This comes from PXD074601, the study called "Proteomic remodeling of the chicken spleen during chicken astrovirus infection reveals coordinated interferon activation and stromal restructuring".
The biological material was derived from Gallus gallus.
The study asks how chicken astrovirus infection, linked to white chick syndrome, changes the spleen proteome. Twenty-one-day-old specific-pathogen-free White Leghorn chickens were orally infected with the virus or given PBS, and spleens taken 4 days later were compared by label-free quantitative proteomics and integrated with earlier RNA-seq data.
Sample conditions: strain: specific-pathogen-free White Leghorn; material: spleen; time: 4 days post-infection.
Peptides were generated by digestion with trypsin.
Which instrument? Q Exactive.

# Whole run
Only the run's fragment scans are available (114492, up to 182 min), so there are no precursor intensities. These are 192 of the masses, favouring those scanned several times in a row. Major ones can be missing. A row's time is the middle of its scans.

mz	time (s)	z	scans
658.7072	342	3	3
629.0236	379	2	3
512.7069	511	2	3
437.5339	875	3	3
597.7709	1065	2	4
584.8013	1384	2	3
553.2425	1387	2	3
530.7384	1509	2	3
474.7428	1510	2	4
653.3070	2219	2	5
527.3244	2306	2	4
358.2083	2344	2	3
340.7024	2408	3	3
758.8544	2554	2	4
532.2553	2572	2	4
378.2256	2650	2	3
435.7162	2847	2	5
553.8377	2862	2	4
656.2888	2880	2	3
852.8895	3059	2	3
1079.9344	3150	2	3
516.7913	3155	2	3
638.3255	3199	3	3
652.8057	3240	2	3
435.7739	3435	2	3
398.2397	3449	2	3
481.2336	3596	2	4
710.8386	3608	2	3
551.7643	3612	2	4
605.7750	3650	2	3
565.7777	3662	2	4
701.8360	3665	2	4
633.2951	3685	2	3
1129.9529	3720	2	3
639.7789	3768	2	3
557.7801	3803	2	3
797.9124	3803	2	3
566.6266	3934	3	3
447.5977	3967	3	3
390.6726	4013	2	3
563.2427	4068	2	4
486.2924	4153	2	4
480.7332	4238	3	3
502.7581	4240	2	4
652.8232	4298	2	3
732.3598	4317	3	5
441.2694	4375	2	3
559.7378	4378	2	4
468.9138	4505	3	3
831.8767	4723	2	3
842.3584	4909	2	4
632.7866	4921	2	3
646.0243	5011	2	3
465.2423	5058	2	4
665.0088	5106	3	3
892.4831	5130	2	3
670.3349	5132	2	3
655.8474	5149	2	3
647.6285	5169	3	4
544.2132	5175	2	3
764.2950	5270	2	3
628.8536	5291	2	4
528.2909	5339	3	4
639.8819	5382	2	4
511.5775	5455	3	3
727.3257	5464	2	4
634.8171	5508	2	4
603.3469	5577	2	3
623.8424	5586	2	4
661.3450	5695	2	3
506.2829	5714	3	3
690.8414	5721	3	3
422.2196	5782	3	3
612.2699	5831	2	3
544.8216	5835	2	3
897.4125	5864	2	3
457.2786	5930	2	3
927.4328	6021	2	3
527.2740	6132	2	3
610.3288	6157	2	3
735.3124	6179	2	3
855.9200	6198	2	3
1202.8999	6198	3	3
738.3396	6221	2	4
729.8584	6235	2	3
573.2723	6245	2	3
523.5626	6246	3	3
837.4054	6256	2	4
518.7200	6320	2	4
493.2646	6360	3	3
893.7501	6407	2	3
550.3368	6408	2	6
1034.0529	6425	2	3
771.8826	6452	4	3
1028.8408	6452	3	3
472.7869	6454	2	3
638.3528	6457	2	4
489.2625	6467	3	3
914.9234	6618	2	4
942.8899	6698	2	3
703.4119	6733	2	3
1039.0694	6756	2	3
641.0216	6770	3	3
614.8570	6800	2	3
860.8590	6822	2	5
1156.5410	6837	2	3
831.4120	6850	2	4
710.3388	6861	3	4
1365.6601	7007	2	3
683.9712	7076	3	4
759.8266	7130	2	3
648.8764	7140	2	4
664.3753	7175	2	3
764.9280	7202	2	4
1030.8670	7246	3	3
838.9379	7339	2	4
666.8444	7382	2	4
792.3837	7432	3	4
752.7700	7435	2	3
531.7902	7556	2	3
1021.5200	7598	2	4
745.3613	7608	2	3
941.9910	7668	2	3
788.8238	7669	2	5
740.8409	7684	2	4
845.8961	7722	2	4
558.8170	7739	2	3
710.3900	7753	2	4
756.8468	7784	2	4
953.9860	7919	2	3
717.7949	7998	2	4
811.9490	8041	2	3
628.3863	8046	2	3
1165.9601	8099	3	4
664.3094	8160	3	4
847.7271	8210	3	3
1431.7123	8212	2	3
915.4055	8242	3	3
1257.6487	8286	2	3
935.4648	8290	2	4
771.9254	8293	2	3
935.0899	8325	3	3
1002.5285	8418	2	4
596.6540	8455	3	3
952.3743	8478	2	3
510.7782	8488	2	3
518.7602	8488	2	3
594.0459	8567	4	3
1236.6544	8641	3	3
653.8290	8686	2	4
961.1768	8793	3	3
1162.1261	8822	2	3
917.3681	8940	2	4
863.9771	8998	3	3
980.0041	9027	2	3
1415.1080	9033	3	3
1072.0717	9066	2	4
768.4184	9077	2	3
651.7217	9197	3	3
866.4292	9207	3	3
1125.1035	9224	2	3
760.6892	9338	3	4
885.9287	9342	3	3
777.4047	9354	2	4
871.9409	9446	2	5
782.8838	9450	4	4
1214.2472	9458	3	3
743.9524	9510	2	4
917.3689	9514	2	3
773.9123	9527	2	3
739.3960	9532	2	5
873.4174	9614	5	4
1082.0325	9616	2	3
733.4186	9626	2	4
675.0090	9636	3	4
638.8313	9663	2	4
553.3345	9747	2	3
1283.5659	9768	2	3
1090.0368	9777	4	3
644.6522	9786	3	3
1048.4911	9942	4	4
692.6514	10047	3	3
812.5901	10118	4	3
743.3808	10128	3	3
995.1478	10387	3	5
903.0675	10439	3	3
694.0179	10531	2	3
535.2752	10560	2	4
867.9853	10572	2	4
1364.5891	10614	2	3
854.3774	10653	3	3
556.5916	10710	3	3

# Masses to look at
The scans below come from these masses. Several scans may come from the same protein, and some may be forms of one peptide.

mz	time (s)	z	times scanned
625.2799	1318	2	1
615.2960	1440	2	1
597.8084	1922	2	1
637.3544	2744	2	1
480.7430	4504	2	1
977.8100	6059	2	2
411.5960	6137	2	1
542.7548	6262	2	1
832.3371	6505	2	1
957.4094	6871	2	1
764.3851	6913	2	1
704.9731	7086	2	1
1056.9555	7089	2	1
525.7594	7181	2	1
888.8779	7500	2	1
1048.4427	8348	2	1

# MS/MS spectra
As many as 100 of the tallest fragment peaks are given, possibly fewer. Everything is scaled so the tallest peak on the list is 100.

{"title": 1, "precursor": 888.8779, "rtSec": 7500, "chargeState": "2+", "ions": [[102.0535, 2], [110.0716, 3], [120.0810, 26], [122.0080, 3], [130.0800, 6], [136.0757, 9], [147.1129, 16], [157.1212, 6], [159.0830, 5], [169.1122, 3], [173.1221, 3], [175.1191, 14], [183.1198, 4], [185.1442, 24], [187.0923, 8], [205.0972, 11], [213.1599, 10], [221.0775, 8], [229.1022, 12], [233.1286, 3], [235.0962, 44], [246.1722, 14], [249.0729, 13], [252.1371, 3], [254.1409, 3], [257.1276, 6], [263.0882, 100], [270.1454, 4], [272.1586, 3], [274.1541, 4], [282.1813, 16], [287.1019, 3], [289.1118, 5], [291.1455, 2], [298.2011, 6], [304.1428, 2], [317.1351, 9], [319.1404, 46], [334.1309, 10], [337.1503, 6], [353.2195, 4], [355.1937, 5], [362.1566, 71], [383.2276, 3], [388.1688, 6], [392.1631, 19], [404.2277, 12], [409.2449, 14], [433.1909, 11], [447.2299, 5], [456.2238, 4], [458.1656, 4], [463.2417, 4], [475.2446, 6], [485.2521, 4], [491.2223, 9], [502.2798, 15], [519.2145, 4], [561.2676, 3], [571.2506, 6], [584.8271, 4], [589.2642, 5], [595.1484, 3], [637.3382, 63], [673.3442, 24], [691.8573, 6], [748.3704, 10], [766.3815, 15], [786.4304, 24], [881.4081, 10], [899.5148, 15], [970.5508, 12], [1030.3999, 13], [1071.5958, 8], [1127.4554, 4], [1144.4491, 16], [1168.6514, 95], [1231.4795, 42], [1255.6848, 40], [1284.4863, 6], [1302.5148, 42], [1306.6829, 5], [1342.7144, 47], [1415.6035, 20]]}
Match: LC[+45.9877]VLASNC[+45.9877]DEPMYVK
Estimated confidence: high
Lower-ranked matches: none
Labelled peaks: immonium E (102.0535), immonium Y (136.0757), y1 (147.1129), int. VL (213.1599), int. C[+45.9877]V-CO (221.0775), int. PM (229.1022), a2 (235.0962), int. C[+45.9877]V (249.0729), b2 (263.0882), int. LAS (272.1586), b3 (362.1566), int. PMY (392.1631), y3 (409.2449), int. C[+45.9877]VLA (433.1909), b4 (475.2446), y5 (637.3382), y6-H2O (748.3704), y6 (766.3815), y7 (881.4081), y8 (1030.3999), y9 (1144.4491), y10 (1231.4795), y11 (1302.5148), y12 (1415.6035)

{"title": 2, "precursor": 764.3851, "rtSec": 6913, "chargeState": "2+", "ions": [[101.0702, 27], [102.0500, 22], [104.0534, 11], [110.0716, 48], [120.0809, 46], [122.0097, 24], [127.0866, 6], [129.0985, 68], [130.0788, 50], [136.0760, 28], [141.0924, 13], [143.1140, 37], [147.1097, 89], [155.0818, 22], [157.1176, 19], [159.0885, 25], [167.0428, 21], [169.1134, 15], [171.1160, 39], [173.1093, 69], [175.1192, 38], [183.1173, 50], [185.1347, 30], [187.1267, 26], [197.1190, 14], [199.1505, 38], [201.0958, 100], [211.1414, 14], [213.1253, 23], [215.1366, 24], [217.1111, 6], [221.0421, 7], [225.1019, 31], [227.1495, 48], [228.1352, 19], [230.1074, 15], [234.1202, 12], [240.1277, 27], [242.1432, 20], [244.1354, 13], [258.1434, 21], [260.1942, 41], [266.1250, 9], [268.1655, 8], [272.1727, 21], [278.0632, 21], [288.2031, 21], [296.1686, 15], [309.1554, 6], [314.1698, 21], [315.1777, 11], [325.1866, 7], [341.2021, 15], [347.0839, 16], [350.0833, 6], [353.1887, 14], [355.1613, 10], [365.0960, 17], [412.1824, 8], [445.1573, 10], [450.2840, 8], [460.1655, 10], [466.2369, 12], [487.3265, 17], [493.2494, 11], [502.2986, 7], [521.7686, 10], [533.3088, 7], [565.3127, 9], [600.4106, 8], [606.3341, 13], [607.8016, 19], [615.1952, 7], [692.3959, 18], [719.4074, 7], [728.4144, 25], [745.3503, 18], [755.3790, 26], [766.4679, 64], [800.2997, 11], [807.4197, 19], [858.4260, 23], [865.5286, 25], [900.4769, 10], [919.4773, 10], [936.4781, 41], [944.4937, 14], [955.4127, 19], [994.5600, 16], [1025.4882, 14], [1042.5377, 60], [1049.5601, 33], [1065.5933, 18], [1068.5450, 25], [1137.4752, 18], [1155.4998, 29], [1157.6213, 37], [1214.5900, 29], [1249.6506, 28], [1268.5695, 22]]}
Match: EALC[+45.9877]AEHQINLIK
Estimated confidence: high
Lower-ranked matches: none
Labelled peaks: immonium Q (101.0702), immonium H (110.0716), y2 (260.1942), b3 (314.1698), b4-H2O (445.1573), y4 (487.3265), y9^2+ (533.3088), y5 (600.4106), y10^2+ (607.8016), p-H2O^2+ (755.3790), b7 (800.2997), y7 (865.5286), y8 (994.5600), y9 (1065.5933), b10-H2O (1137.4752), b10 (1155.4998), y10 (1214.5900), b11 (1268.5695)

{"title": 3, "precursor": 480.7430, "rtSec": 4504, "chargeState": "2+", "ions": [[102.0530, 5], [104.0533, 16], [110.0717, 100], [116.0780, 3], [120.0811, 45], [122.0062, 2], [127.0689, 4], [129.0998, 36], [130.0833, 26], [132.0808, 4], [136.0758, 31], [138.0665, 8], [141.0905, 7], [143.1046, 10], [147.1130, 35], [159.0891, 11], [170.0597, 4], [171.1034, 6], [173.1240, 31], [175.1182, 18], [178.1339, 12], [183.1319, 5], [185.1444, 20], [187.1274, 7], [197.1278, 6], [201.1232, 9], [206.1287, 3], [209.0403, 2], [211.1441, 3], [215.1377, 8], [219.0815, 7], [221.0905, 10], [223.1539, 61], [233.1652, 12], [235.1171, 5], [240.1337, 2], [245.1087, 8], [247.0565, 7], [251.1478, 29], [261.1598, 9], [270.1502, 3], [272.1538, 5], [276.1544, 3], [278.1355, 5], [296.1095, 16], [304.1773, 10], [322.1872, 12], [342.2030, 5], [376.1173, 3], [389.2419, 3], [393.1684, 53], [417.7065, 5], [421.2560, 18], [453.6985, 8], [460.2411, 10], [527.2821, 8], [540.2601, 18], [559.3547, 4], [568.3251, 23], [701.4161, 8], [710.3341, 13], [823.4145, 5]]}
Match: HIAVFPC[+45.9877]K
Estimated confidence: high
Lower-ranked matches: none
Labelled peaks: immonium H (110.0717), immonium F (120.0811), y1 (147.1130), a2 (223.1539), int. PC[+45.9877] (247.0565), b2 (251.1478), y2 (296.1095), b3-H2O (304.1773), b3 (322.1872), y3 (393.1684), b4 (421.2560), b5 (568.3251), y6 (710.3341), y7 (823.4145)

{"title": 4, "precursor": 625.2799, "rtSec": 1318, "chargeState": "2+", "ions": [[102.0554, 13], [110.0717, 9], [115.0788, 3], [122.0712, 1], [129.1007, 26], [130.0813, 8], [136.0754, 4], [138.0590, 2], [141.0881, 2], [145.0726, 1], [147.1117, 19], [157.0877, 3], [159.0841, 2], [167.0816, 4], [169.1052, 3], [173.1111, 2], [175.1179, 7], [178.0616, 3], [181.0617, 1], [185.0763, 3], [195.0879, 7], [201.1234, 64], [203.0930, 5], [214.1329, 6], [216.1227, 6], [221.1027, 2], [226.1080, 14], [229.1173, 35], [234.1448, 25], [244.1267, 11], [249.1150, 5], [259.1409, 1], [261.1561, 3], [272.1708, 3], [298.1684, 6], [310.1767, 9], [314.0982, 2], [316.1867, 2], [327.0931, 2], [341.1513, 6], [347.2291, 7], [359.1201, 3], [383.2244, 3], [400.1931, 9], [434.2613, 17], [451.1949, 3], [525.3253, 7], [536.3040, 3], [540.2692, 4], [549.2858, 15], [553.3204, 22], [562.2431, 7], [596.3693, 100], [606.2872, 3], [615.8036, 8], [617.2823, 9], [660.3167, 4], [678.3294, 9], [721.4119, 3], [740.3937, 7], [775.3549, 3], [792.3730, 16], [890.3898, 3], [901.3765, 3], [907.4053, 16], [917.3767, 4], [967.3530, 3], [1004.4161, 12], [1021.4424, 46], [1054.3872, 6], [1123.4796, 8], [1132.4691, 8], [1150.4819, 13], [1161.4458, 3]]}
Match: VENDNEDSLSK
Estimated confidence: high
Lower-ranked matches: none
Labelled peaks: immonium E (102.0554), y1-H2O (129.1007), y1 (147.1117), a2 (201.1234), b2 (229.1173), y2 (234.1448), y3 (347.2291), int. END (359.1201), y4 (434.2613), y5 (549.2858), y6-H2O (660.3167), y6 (678.3294), y7-NH3 (775.3549), y7 (792.3730), y8 (907.4053), y9-NH3 (1004.4161), y9 (1021.4424), y10-H2O (1132.4691), y10 (1150.4819)

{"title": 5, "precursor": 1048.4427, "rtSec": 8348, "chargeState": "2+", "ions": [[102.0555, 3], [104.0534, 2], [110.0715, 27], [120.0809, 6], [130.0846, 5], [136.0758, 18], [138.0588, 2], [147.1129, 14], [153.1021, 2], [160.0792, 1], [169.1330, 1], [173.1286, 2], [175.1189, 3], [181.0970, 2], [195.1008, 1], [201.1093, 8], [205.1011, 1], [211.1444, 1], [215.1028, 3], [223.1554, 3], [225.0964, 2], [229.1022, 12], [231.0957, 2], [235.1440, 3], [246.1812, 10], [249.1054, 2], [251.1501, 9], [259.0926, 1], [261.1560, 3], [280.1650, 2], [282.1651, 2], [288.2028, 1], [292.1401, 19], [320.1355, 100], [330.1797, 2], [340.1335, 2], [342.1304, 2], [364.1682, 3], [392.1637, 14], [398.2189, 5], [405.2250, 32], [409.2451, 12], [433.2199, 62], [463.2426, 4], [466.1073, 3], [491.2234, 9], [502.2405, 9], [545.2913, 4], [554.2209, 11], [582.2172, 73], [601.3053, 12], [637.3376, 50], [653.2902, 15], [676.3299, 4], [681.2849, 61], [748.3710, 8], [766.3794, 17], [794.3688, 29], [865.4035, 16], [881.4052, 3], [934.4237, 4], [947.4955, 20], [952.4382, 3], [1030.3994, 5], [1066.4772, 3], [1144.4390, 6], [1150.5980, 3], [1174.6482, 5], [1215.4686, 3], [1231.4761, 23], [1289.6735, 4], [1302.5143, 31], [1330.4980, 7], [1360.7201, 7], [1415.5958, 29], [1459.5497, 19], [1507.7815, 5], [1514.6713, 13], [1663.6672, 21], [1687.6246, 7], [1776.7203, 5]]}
Relative to scan 1, the neutral mass is about 319.13 Da heavier. Recurring here: that scan's y5, y6, y7, y8, y9, y10, y11 and y12. Shifted by that mass: scan 1's b2 to 582.2172 (b5 here), b3 to 681.2849 (b6 here), b4 to 794.3688 (b7 here).
Match: [-17.0265]-QAHLC[+45.9877]VLASNC[+45.9877]DEPMYVK
Estimated confidence: high
Lower-ranked matches: none
Labelled peaks: immonium E (102.0555), immonium M (104.0534), immonium H (110.0715), y1-NH3 (130.0846), immonium Y (136.0758), y1 (147.1129), int. HL-CO (223.1554), int. PM (229.1022), y2 (246.1812), int. HL (251.1501), a3 (292.1401), b3 (320.1355), int. DEP (342.1304), int. PMY (392.1637), a4 (405.2250), y3 (409.2451), b4 (433.2199), int. SNC[+45.9877]D (466.1073), a5 (554.2209), b5 (582.2172), y5 (637.3376), a6 (653.2902), b6 (681.2849), y6-H2O (748.3710), y6 (766.3794), b7 (794.3688), b8 (865.4035), y7 (881.4052), b9-H2O (934.4237), b9 (952.4382), y8 (1030.3994), b10 (1066.4772), y9 (1144.4390), b11 (1215.4686), y10 (1231.4761), y11 (1302.5143), b12 (1330.4980), y12 (1415.5958), b13 (1459.5497), y13 (1514.6713), y14 (1663.6672), b15 (1687.6246)

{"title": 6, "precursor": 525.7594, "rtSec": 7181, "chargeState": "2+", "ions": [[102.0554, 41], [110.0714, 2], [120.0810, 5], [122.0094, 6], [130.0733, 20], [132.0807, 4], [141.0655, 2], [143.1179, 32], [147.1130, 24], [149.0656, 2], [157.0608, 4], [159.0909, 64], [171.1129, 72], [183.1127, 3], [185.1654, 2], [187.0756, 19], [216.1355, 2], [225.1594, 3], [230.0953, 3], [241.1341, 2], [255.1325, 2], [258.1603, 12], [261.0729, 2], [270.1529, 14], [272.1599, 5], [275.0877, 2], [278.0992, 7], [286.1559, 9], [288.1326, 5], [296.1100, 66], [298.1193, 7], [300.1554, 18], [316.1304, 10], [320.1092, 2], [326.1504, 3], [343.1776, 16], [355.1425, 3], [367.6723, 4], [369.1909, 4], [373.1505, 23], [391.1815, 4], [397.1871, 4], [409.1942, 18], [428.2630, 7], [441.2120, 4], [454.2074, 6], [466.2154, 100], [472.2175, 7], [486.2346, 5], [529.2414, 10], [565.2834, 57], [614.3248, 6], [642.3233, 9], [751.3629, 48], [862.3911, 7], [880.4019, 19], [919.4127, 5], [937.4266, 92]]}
Match: LGEWVGLC[+45.9877]K
Estimated confidence: high
Lower-ranked matches: none
Labelled peaks: immonium E (102.0554), a2 (143.1179), y1 (147.1130), immonium W (159.0909), b2 (171.1129), int. WV-CO (258.1603), a3 (272.1599), y2-H2O (278.0992), int. WV (286.1559), int. EW-CO (288.1326), y2 (296.1100), int. EW-H2O (298.1193), b3 (300.1554), int. EW (316.1304), int. GLC[+45.9877] (320.1092), int. WVG (343.1776), int. GEW-H2O (355.1425), y6-NH3^2+ (367.6723), int. GEW (373.1505), y3-H2O (391.1815), y3 (409.1942), y4 (466.2154), int. GEWV (472.2175), b4 (486.2346), y5 (565.2834), b6 (642.3233), y6 (751.3629), y7-H2O (862.3911), y7 (880.4019), y8-H2O (919.4127), y8 (937.4266)

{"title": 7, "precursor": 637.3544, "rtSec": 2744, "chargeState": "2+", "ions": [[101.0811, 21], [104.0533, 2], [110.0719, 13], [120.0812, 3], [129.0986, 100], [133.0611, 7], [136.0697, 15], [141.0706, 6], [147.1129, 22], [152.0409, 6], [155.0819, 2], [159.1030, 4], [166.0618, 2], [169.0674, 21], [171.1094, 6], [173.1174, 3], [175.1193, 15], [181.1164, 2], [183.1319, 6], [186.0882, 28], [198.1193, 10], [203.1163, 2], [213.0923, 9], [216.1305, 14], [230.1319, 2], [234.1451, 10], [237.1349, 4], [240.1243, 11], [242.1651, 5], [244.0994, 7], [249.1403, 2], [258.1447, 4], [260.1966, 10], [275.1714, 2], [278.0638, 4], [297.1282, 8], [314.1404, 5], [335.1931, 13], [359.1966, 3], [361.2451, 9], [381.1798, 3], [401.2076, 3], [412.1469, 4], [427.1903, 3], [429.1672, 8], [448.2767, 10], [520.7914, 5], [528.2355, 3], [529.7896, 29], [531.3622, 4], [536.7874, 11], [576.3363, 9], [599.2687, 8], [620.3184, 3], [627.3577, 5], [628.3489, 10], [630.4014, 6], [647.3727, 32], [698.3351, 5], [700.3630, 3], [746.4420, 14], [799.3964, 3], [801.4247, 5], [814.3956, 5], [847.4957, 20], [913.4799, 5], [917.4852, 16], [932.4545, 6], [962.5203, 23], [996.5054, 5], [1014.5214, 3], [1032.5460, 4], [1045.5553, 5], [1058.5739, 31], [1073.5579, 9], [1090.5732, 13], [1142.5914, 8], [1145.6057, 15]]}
Match: KSPDTDVAVTLK
Estimated confidence: high
Lower-ranked matches: none
Labelled peaks: y1 (147.1129), y2 (260.1966), y3 (361.2451), y10^2+ (529.7896), int. PDTDVA (599.2687), p-H2O^2+ (628.3489), b8 (814.3956), b10-H2O (996.5054), y10 (1058.5739), y11 (1145.6057)
Further peaks fit a co-eluting peptide: GQQDTVAQLTSK, 2+, precursor 638.33. Ions: b2 (186.0882), y2 (234.1451), y3 (335.1931), y4 (448.2767), y5 (576.3363), y6 (647.3727), y7 (746.4420), y9 (962.5203), y10 (1090.5732)

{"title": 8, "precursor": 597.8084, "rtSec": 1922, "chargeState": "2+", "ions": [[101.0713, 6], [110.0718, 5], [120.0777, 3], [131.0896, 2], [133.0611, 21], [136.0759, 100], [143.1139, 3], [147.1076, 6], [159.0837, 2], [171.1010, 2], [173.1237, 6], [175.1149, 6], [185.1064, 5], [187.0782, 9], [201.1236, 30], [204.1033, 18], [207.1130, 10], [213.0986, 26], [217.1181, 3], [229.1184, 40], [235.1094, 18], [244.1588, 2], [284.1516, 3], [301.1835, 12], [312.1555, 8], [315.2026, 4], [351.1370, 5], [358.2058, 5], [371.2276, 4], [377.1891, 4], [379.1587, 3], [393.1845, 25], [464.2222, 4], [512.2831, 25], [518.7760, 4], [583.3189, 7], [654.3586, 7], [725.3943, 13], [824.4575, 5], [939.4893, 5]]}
Match: ASPDVAAAPGPGGK
Estimated confidence: high
Lower-ranked matches: none
Labelled peaks: y4 (358.2058), y6 (512.2831), y12^2+ (518.7760), y7 (583.3189), y8 (654.3586), y9 (725.3943), y10 (824.4575), y11 (939.4893)

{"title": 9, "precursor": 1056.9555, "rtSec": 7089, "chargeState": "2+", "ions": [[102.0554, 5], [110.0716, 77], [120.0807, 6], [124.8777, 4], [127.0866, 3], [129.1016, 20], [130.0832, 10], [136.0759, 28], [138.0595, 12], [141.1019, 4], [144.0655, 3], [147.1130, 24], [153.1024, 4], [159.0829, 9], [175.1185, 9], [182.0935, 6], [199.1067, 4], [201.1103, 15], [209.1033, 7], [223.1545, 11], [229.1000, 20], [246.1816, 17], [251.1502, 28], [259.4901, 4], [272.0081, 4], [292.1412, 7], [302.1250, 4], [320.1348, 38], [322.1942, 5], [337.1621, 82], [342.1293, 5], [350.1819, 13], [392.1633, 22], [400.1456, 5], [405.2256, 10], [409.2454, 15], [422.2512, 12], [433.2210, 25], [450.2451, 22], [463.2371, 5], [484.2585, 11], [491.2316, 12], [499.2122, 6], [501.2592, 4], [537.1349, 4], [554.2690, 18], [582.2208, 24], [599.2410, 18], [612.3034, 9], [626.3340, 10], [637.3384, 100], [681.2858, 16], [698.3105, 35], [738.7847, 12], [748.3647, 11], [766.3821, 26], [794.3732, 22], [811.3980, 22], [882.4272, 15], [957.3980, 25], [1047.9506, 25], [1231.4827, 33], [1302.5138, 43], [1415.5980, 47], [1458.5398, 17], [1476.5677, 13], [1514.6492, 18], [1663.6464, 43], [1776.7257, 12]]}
Against scan 5, this peptide measures about 17.03 Da heavier. The peaks in common include scan 5's y3, y5, y6, y10, y11, y12, y13 and y14. Shifted by that mass: that scan's b3 to 337.1621, b4 to 450.2451, b5 to 599.2410, b6 to 698.3105, b7 to 811.3980.
Match: QAHLC[+45.9877]VLASNC[+45.9877]DEPMYVK
Estimated confidence: high
Lower-ranked matches: none
Labelled peaks: immonium E (102.0554), immonium H (110.0716), y1-H2O (129.1016), immonium Y (136.0759), y1 (147.1130), b2-H2O (182.0935), int. AH (209.1033), int. HL-CO (223.1545), int. PM (229.1000), y2 (246.1816), int. HL (251.1502), b3-NH3 (320.1348), b3 (337.1621), int. DEP (342.1293), int. PMY (392.1633), int. HLC[+45.9877] (400.1456), y3 (409.2454), a4 (422.2512), b4-NH3 (433.2210), b4 (450.2451), int. PMYV (491.2316), int. HLC[+45.9877]V (499.2122), b5-NH3 (582.2208), b5 (599.2410), y5 (637.3384), b6-NH3 (681.2858), b6 (698.3105), b13^2+ (738.7847), y6-H2O (748.3647), y6 (766.3821), b7-NH3 (794.3732), b7 (811.3980), b8 (882.4272), y16^2+ (957.3980), p-H2O^2+ (1047.9506), y10 (1231.4827), y11 (1302.5138), y12 (1415.5980), b13-H2O (1458.5398), b13 (1476.5677), y13 (1514.6492), y14 (1663.6464), y15 (1776.7257)

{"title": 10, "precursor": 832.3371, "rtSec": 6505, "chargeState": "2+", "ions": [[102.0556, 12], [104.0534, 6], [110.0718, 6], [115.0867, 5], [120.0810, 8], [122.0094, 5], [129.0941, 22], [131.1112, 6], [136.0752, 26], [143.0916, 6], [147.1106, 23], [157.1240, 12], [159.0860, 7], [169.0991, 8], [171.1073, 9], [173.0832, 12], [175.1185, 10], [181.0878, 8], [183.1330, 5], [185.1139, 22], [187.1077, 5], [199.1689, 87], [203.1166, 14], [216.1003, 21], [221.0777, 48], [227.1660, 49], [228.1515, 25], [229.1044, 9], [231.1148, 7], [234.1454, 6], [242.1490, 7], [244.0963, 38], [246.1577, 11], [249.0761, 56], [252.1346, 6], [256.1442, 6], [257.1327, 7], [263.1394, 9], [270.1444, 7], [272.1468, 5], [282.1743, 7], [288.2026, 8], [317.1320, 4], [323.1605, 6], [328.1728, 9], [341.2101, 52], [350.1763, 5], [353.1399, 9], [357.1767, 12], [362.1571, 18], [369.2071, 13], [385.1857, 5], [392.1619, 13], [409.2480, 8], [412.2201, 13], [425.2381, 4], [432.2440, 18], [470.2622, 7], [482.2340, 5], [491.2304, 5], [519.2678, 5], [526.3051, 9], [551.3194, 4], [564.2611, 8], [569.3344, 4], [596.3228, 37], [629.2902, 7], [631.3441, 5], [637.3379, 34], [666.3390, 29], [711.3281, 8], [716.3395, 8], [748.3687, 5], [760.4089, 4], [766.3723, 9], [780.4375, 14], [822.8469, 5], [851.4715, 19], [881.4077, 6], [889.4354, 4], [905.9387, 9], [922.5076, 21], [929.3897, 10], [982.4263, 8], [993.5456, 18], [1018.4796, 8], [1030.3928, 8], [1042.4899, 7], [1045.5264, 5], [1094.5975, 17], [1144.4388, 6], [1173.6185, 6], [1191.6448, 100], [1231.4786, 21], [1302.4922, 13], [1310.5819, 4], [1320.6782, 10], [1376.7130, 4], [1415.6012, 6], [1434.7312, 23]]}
Against scan 1, the neutral mass is about 113.08 Da lighter. Shared peaks include that scan's y5, y6, y7, y8, y9, y10, y11 and y12. Shifted by that mass: that scan's b3 to 249.0761 (b2 here), b4 to 362.1571 (b3 here).
Match: C[+45.9877]VLASNC[+45.9877]DEPMYVK
Estimated confidence: high
Lower-ranked matches: none
Labelled peaks: immonium E (102.0556), immonium M (104.0534), a1 (122.0094), immonium Y (136.0752), y1 (147.1106), a2 (221.0777), b2 (249.0761), b3 (362.1571), int. PMY (392.1619), y3 (409.2480), int. PMYV (491.2304), y5 (637.3379), y6-H2O (748.3687), y6 (766.3723), y7 (881.4077), y8 (1030.3928), y9 (1144.4388), y10 (1231.4786), y11 (1302.4922), y12 (1415.6012)

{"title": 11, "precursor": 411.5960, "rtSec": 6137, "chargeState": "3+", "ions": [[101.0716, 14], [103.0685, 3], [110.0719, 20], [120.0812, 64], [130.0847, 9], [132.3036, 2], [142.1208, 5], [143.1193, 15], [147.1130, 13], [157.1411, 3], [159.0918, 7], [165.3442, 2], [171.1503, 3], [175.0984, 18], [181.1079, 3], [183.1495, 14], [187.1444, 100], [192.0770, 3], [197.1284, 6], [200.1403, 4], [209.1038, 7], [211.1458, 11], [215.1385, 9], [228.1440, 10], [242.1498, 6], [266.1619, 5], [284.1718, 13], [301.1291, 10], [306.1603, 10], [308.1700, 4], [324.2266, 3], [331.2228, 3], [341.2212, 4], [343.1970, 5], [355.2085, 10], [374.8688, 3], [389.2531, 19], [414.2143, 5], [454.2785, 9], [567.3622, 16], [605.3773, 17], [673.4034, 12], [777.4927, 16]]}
Match: TLAGLPLLVAHK
Estimated confidence: high
Lower-ranked matches: none
Labelled peaks: immonium H (110.0719), y1-NH3 (130.0847), y1 (147.1130), int. AH-CO (181.1079), int. LP-CO (183.1495), a2 (187.1444), b2-H2O (197.1284), int. AH (209.1038), int. LP (211.1458), b2 (215.1385), int. LAG (242.1498), y2-H2O (266.1619), y2 (284.1718), int. VAH (308.1700), int. LPL (324.2266), b4 (343.1970), y3 (355.2085), y7^2+ (389.2531), y4 (454.2785), y5 (567.3622), y7 (777.4927)

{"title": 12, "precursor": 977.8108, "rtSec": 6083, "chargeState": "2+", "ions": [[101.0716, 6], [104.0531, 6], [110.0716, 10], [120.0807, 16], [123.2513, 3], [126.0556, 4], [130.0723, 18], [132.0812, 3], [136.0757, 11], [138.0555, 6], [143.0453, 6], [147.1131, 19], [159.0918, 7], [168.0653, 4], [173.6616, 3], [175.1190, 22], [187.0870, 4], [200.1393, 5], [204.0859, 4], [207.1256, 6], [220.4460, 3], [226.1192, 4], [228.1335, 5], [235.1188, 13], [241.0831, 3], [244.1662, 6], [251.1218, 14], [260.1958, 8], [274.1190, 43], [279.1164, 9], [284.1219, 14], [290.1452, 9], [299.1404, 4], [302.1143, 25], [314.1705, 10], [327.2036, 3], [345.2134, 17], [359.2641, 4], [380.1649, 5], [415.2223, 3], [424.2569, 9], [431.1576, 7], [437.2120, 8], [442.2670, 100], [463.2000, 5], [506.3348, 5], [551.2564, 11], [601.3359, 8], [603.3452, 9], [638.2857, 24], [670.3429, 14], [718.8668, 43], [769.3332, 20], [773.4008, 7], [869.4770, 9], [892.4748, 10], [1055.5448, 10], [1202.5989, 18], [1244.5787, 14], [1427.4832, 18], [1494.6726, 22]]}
Match: no reliable match

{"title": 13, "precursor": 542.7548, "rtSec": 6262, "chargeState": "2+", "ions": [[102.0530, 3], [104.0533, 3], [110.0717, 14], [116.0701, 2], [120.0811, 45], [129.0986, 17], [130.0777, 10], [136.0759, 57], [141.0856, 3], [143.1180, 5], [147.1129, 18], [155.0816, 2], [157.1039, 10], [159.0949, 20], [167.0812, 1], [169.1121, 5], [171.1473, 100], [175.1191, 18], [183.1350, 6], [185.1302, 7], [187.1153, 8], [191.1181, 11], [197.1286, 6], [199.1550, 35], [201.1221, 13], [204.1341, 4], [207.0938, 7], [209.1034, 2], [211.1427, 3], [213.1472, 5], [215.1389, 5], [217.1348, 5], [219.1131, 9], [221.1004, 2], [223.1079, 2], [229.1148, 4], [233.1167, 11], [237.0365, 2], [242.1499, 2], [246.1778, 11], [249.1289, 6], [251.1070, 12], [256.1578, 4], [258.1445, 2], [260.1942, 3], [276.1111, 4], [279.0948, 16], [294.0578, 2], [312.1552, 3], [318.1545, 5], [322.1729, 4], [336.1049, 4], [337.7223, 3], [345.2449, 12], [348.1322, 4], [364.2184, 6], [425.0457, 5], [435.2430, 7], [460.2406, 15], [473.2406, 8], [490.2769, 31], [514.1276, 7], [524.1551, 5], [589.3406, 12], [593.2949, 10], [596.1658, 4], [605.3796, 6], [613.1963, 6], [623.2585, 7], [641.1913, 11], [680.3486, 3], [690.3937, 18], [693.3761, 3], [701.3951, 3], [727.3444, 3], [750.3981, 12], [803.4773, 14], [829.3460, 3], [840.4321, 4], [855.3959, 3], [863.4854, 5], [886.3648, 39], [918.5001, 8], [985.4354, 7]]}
Match: VVGC[+45.9877]SC[+45.9877]VVVK
Estimated confidence: high
Lower-ranked matches: none
Labelled peaks: y1 (147.1129), a2 (171.1473), y2 (246.1778), int. GC[+45.9877]S (294.0578), int. SC[+45.9877]V (336.1049), y3 (345.2449), a6 (613.1963), b6 (641.1913), y6 (680.3486), y7 (829.3460), y8 (886.3648), y9 (985.4354)

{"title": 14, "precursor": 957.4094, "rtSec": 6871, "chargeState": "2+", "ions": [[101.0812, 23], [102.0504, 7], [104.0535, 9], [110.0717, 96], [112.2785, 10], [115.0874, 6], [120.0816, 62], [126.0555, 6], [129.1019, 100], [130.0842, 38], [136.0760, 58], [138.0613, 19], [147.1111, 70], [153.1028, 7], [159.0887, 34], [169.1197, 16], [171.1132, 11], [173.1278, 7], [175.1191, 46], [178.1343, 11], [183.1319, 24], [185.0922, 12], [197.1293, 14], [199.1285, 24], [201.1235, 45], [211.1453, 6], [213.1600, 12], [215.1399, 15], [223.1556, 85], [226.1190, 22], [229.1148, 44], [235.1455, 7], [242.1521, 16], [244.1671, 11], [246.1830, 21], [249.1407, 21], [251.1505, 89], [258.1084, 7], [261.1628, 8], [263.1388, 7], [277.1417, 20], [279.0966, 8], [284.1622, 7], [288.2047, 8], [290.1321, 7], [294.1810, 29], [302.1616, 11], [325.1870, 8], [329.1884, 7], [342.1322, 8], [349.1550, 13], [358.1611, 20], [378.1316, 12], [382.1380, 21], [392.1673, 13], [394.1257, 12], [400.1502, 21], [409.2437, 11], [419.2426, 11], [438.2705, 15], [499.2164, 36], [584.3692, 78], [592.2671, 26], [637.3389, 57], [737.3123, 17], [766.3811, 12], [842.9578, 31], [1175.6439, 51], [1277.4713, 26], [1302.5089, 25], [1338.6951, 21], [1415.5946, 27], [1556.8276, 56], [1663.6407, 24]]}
Relative to scan 1, the neutral mass is about 137.06 Da heavier. The peaks in common include scan 1's y1, y3, y5, y6, y11 and y12. Shifted by that mass: that scan's b2 to 400.1502 (b3 here), b3 to 499.2164 (b4 here).
Match: HLC[+45.9877]VLASNC[+45.9877]DEPMYVK
Estimated confidence: high
Lower-ranked matches: none
Labelled peaks: immonium M (104.0535), immonium H (110.0717), y1-H2O (129.1019), y1-NH3 (130.0842), immonium Y (136.0760), y1 (147.1111), a2 (223.1556), y2 (246.1830), b2 (251.1505), int. DEP (342.1322), b3-H2O (382.1380), b3 (400.1502), y3 (409.2437), b4 (499.2164), y5 (637.3389), y6 (766.3811), b11 (1277.4713), y11 (1302.5089), y12 (1415.5946), y14 (1663.6407)

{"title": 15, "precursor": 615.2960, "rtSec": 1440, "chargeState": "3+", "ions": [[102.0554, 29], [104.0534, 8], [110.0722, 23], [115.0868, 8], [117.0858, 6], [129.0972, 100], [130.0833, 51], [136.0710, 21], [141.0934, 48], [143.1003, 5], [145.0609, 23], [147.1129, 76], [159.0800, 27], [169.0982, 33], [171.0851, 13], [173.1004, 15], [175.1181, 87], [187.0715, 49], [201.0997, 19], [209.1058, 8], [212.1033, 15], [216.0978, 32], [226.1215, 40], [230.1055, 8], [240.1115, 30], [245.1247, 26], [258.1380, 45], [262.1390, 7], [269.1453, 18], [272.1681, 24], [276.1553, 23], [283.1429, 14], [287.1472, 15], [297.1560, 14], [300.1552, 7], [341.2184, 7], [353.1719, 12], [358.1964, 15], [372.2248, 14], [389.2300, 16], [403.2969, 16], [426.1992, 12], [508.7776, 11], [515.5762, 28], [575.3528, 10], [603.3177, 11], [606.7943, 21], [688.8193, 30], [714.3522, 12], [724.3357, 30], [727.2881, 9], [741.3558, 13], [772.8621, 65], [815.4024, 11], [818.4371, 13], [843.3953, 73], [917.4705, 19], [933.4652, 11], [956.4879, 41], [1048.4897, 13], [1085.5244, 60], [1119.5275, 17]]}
Match: GEIPAGAEADDNEGDKKK
Estimated confidence: high
Lower-ranked matches: none
Labelled peaks: immonium E (102.0554), y1 (147.1129), b2 (187.0715), int. PAGA (297.1560), b3 (300.1552), int. DKK (372.2248), int. PAGAE (426.1992), y15^3+ (515.5762), y5 (575.3528), y13^2+ (688.8193), y14^2+ (724.3357), y15^2+ (772.8621), y7 (818.4371), y8 (933.4652), y9 (1048.4897), y10 (1119.5275)

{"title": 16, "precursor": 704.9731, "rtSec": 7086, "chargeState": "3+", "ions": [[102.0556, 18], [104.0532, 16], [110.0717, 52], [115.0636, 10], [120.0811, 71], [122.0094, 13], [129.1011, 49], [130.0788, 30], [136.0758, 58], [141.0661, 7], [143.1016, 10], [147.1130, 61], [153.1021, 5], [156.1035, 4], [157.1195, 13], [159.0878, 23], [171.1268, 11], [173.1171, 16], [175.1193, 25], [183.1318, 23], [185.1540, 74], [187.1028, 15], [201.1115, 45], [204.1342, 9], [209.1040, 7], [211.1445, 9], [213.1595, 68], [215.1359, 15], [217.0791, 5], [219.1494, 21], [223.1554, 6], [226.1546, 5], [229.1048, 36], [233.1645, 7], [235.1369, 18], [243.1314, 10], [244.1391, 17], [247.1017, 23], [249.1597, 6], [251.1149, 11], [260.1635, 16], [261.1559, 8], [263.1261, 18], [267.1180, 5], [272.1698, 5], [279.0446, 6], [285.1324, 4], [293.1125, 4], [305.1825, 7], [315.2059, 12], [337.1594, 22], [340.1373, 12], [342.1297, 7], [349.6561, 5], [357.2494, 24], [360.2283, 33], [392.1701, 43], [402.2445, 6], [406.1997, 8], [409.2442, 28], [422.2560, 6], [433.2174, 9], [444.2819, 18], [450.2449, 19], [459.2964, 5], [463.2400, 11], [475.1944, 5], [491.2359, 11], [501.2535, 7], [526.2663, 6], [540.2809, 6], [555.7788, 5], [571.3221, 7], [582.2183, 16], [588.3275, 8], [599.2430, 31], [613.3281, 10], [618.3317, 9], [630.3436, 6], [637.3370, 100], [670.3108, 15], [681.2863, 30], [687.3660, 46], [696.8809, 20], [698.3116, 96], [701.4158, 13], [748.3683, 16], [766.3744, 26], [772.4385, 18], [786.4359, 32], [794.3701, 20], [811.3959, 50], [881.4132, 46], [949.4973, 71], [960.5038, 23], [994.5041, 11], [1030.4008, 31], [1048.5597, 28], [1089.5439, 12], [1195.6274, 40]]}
The same neutral mass as scan 9, at another charge and at about the same time. Recurring here: scan 9's b4, b5, b6, b7, y1, y3, y5 and y6.
Match: QAHLC[+45.9877]VLASNC[+45.9877]DEPMYVK
Estimated confidence: high
Lower-ranked matches: none
Labelled peaks: immonium E (102.0556), immonium M (104.0532), immonium H (110.0717), y1-H2O (129.1011), immonium Y (136.0758), y1 (147.1130), b3 (337.1594), int. DEP (342.1297), b6^2+ (349.6561), b7^2+ (406.1997), y3 (409.2442), b4-NH3 (433.2174), b4 (450.2449), y4 (540.2809), b5-NH3 (582.2183), b5 (599.2430), y5 (637.3370), a6 (670.3108), b6-NH3 (681.2863), b6 (698.3116), y6-H2O (748.3683), y6 (766.3744), b7-NH3 (794.3701), b7 (811.3959), y7 (881.4132), y8 (1030.4008)

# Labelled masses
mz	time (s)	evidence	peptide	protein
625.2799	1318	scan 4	VENDNEDSLSK	EIF5B
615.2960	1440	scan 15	GEIPAGAEADDNEGDKKK	EIF5B
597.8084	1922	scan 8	ASPDVAAAPGPGGK	EIF5B
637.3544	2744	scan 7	KSPDTDVAVTLK	EIF5B
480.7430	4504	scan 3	HIAVFPC[+45.9877]K	EIF5B
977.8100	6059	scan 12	unknown	-
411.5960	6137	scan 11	TLAGLPLLVAHK	EIF5B
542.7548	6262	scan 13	VVGC[+45.9877]SC[+45.9877]VVVK	RPS12
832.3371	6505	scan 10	C[+45.9877]VLASNC[+45.9877]DEPMYVK	RPS12
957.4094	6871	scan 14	HLC[+45.9877]VLASNC[+45.9877]DEPMYVK	RPS12
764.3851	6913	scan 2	EALC[+45.9877]AEHQINLIK	RPS12
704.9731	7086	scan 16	QAHLC[+45.9877]VLASNC[+45.9877]DEPMYVK	RPS12
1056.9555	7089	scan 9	QAHLC[+45.9877]VLASNC[+45.9877]DEPMYVK	RPS12
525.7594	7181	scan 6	LGEWVGLC[+45.9877]K	RPS12
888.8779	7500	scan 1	LC[+45.9877]VLASNC[+45.9877]DEPMYVK	RPS12
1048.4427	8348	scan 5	[-17.0265]-QAHLC[+45.9877]VLASNC[+45.9877]DEPMYVK	RPS12

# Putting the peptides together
- Scans 1, 2, 5, 6, 9, 10, 13, 14 and 16: 7 peptides of Small ribosomal subunit protein eS12 (RPS12, P84175). These scans cover residues 46-63, 66-78, 85-93 and 103-112 of its 132 residues.
- Scans 3, 4, 7, 8, 11 and 15: 6 peptides of Eukaryotic translation initiation factor 5B (EIF5B, A0A8V0YTY9). These scans cover residues 100-110, 294-325, 783-794, 958-969 and 1103-1110 of its 1237 residues.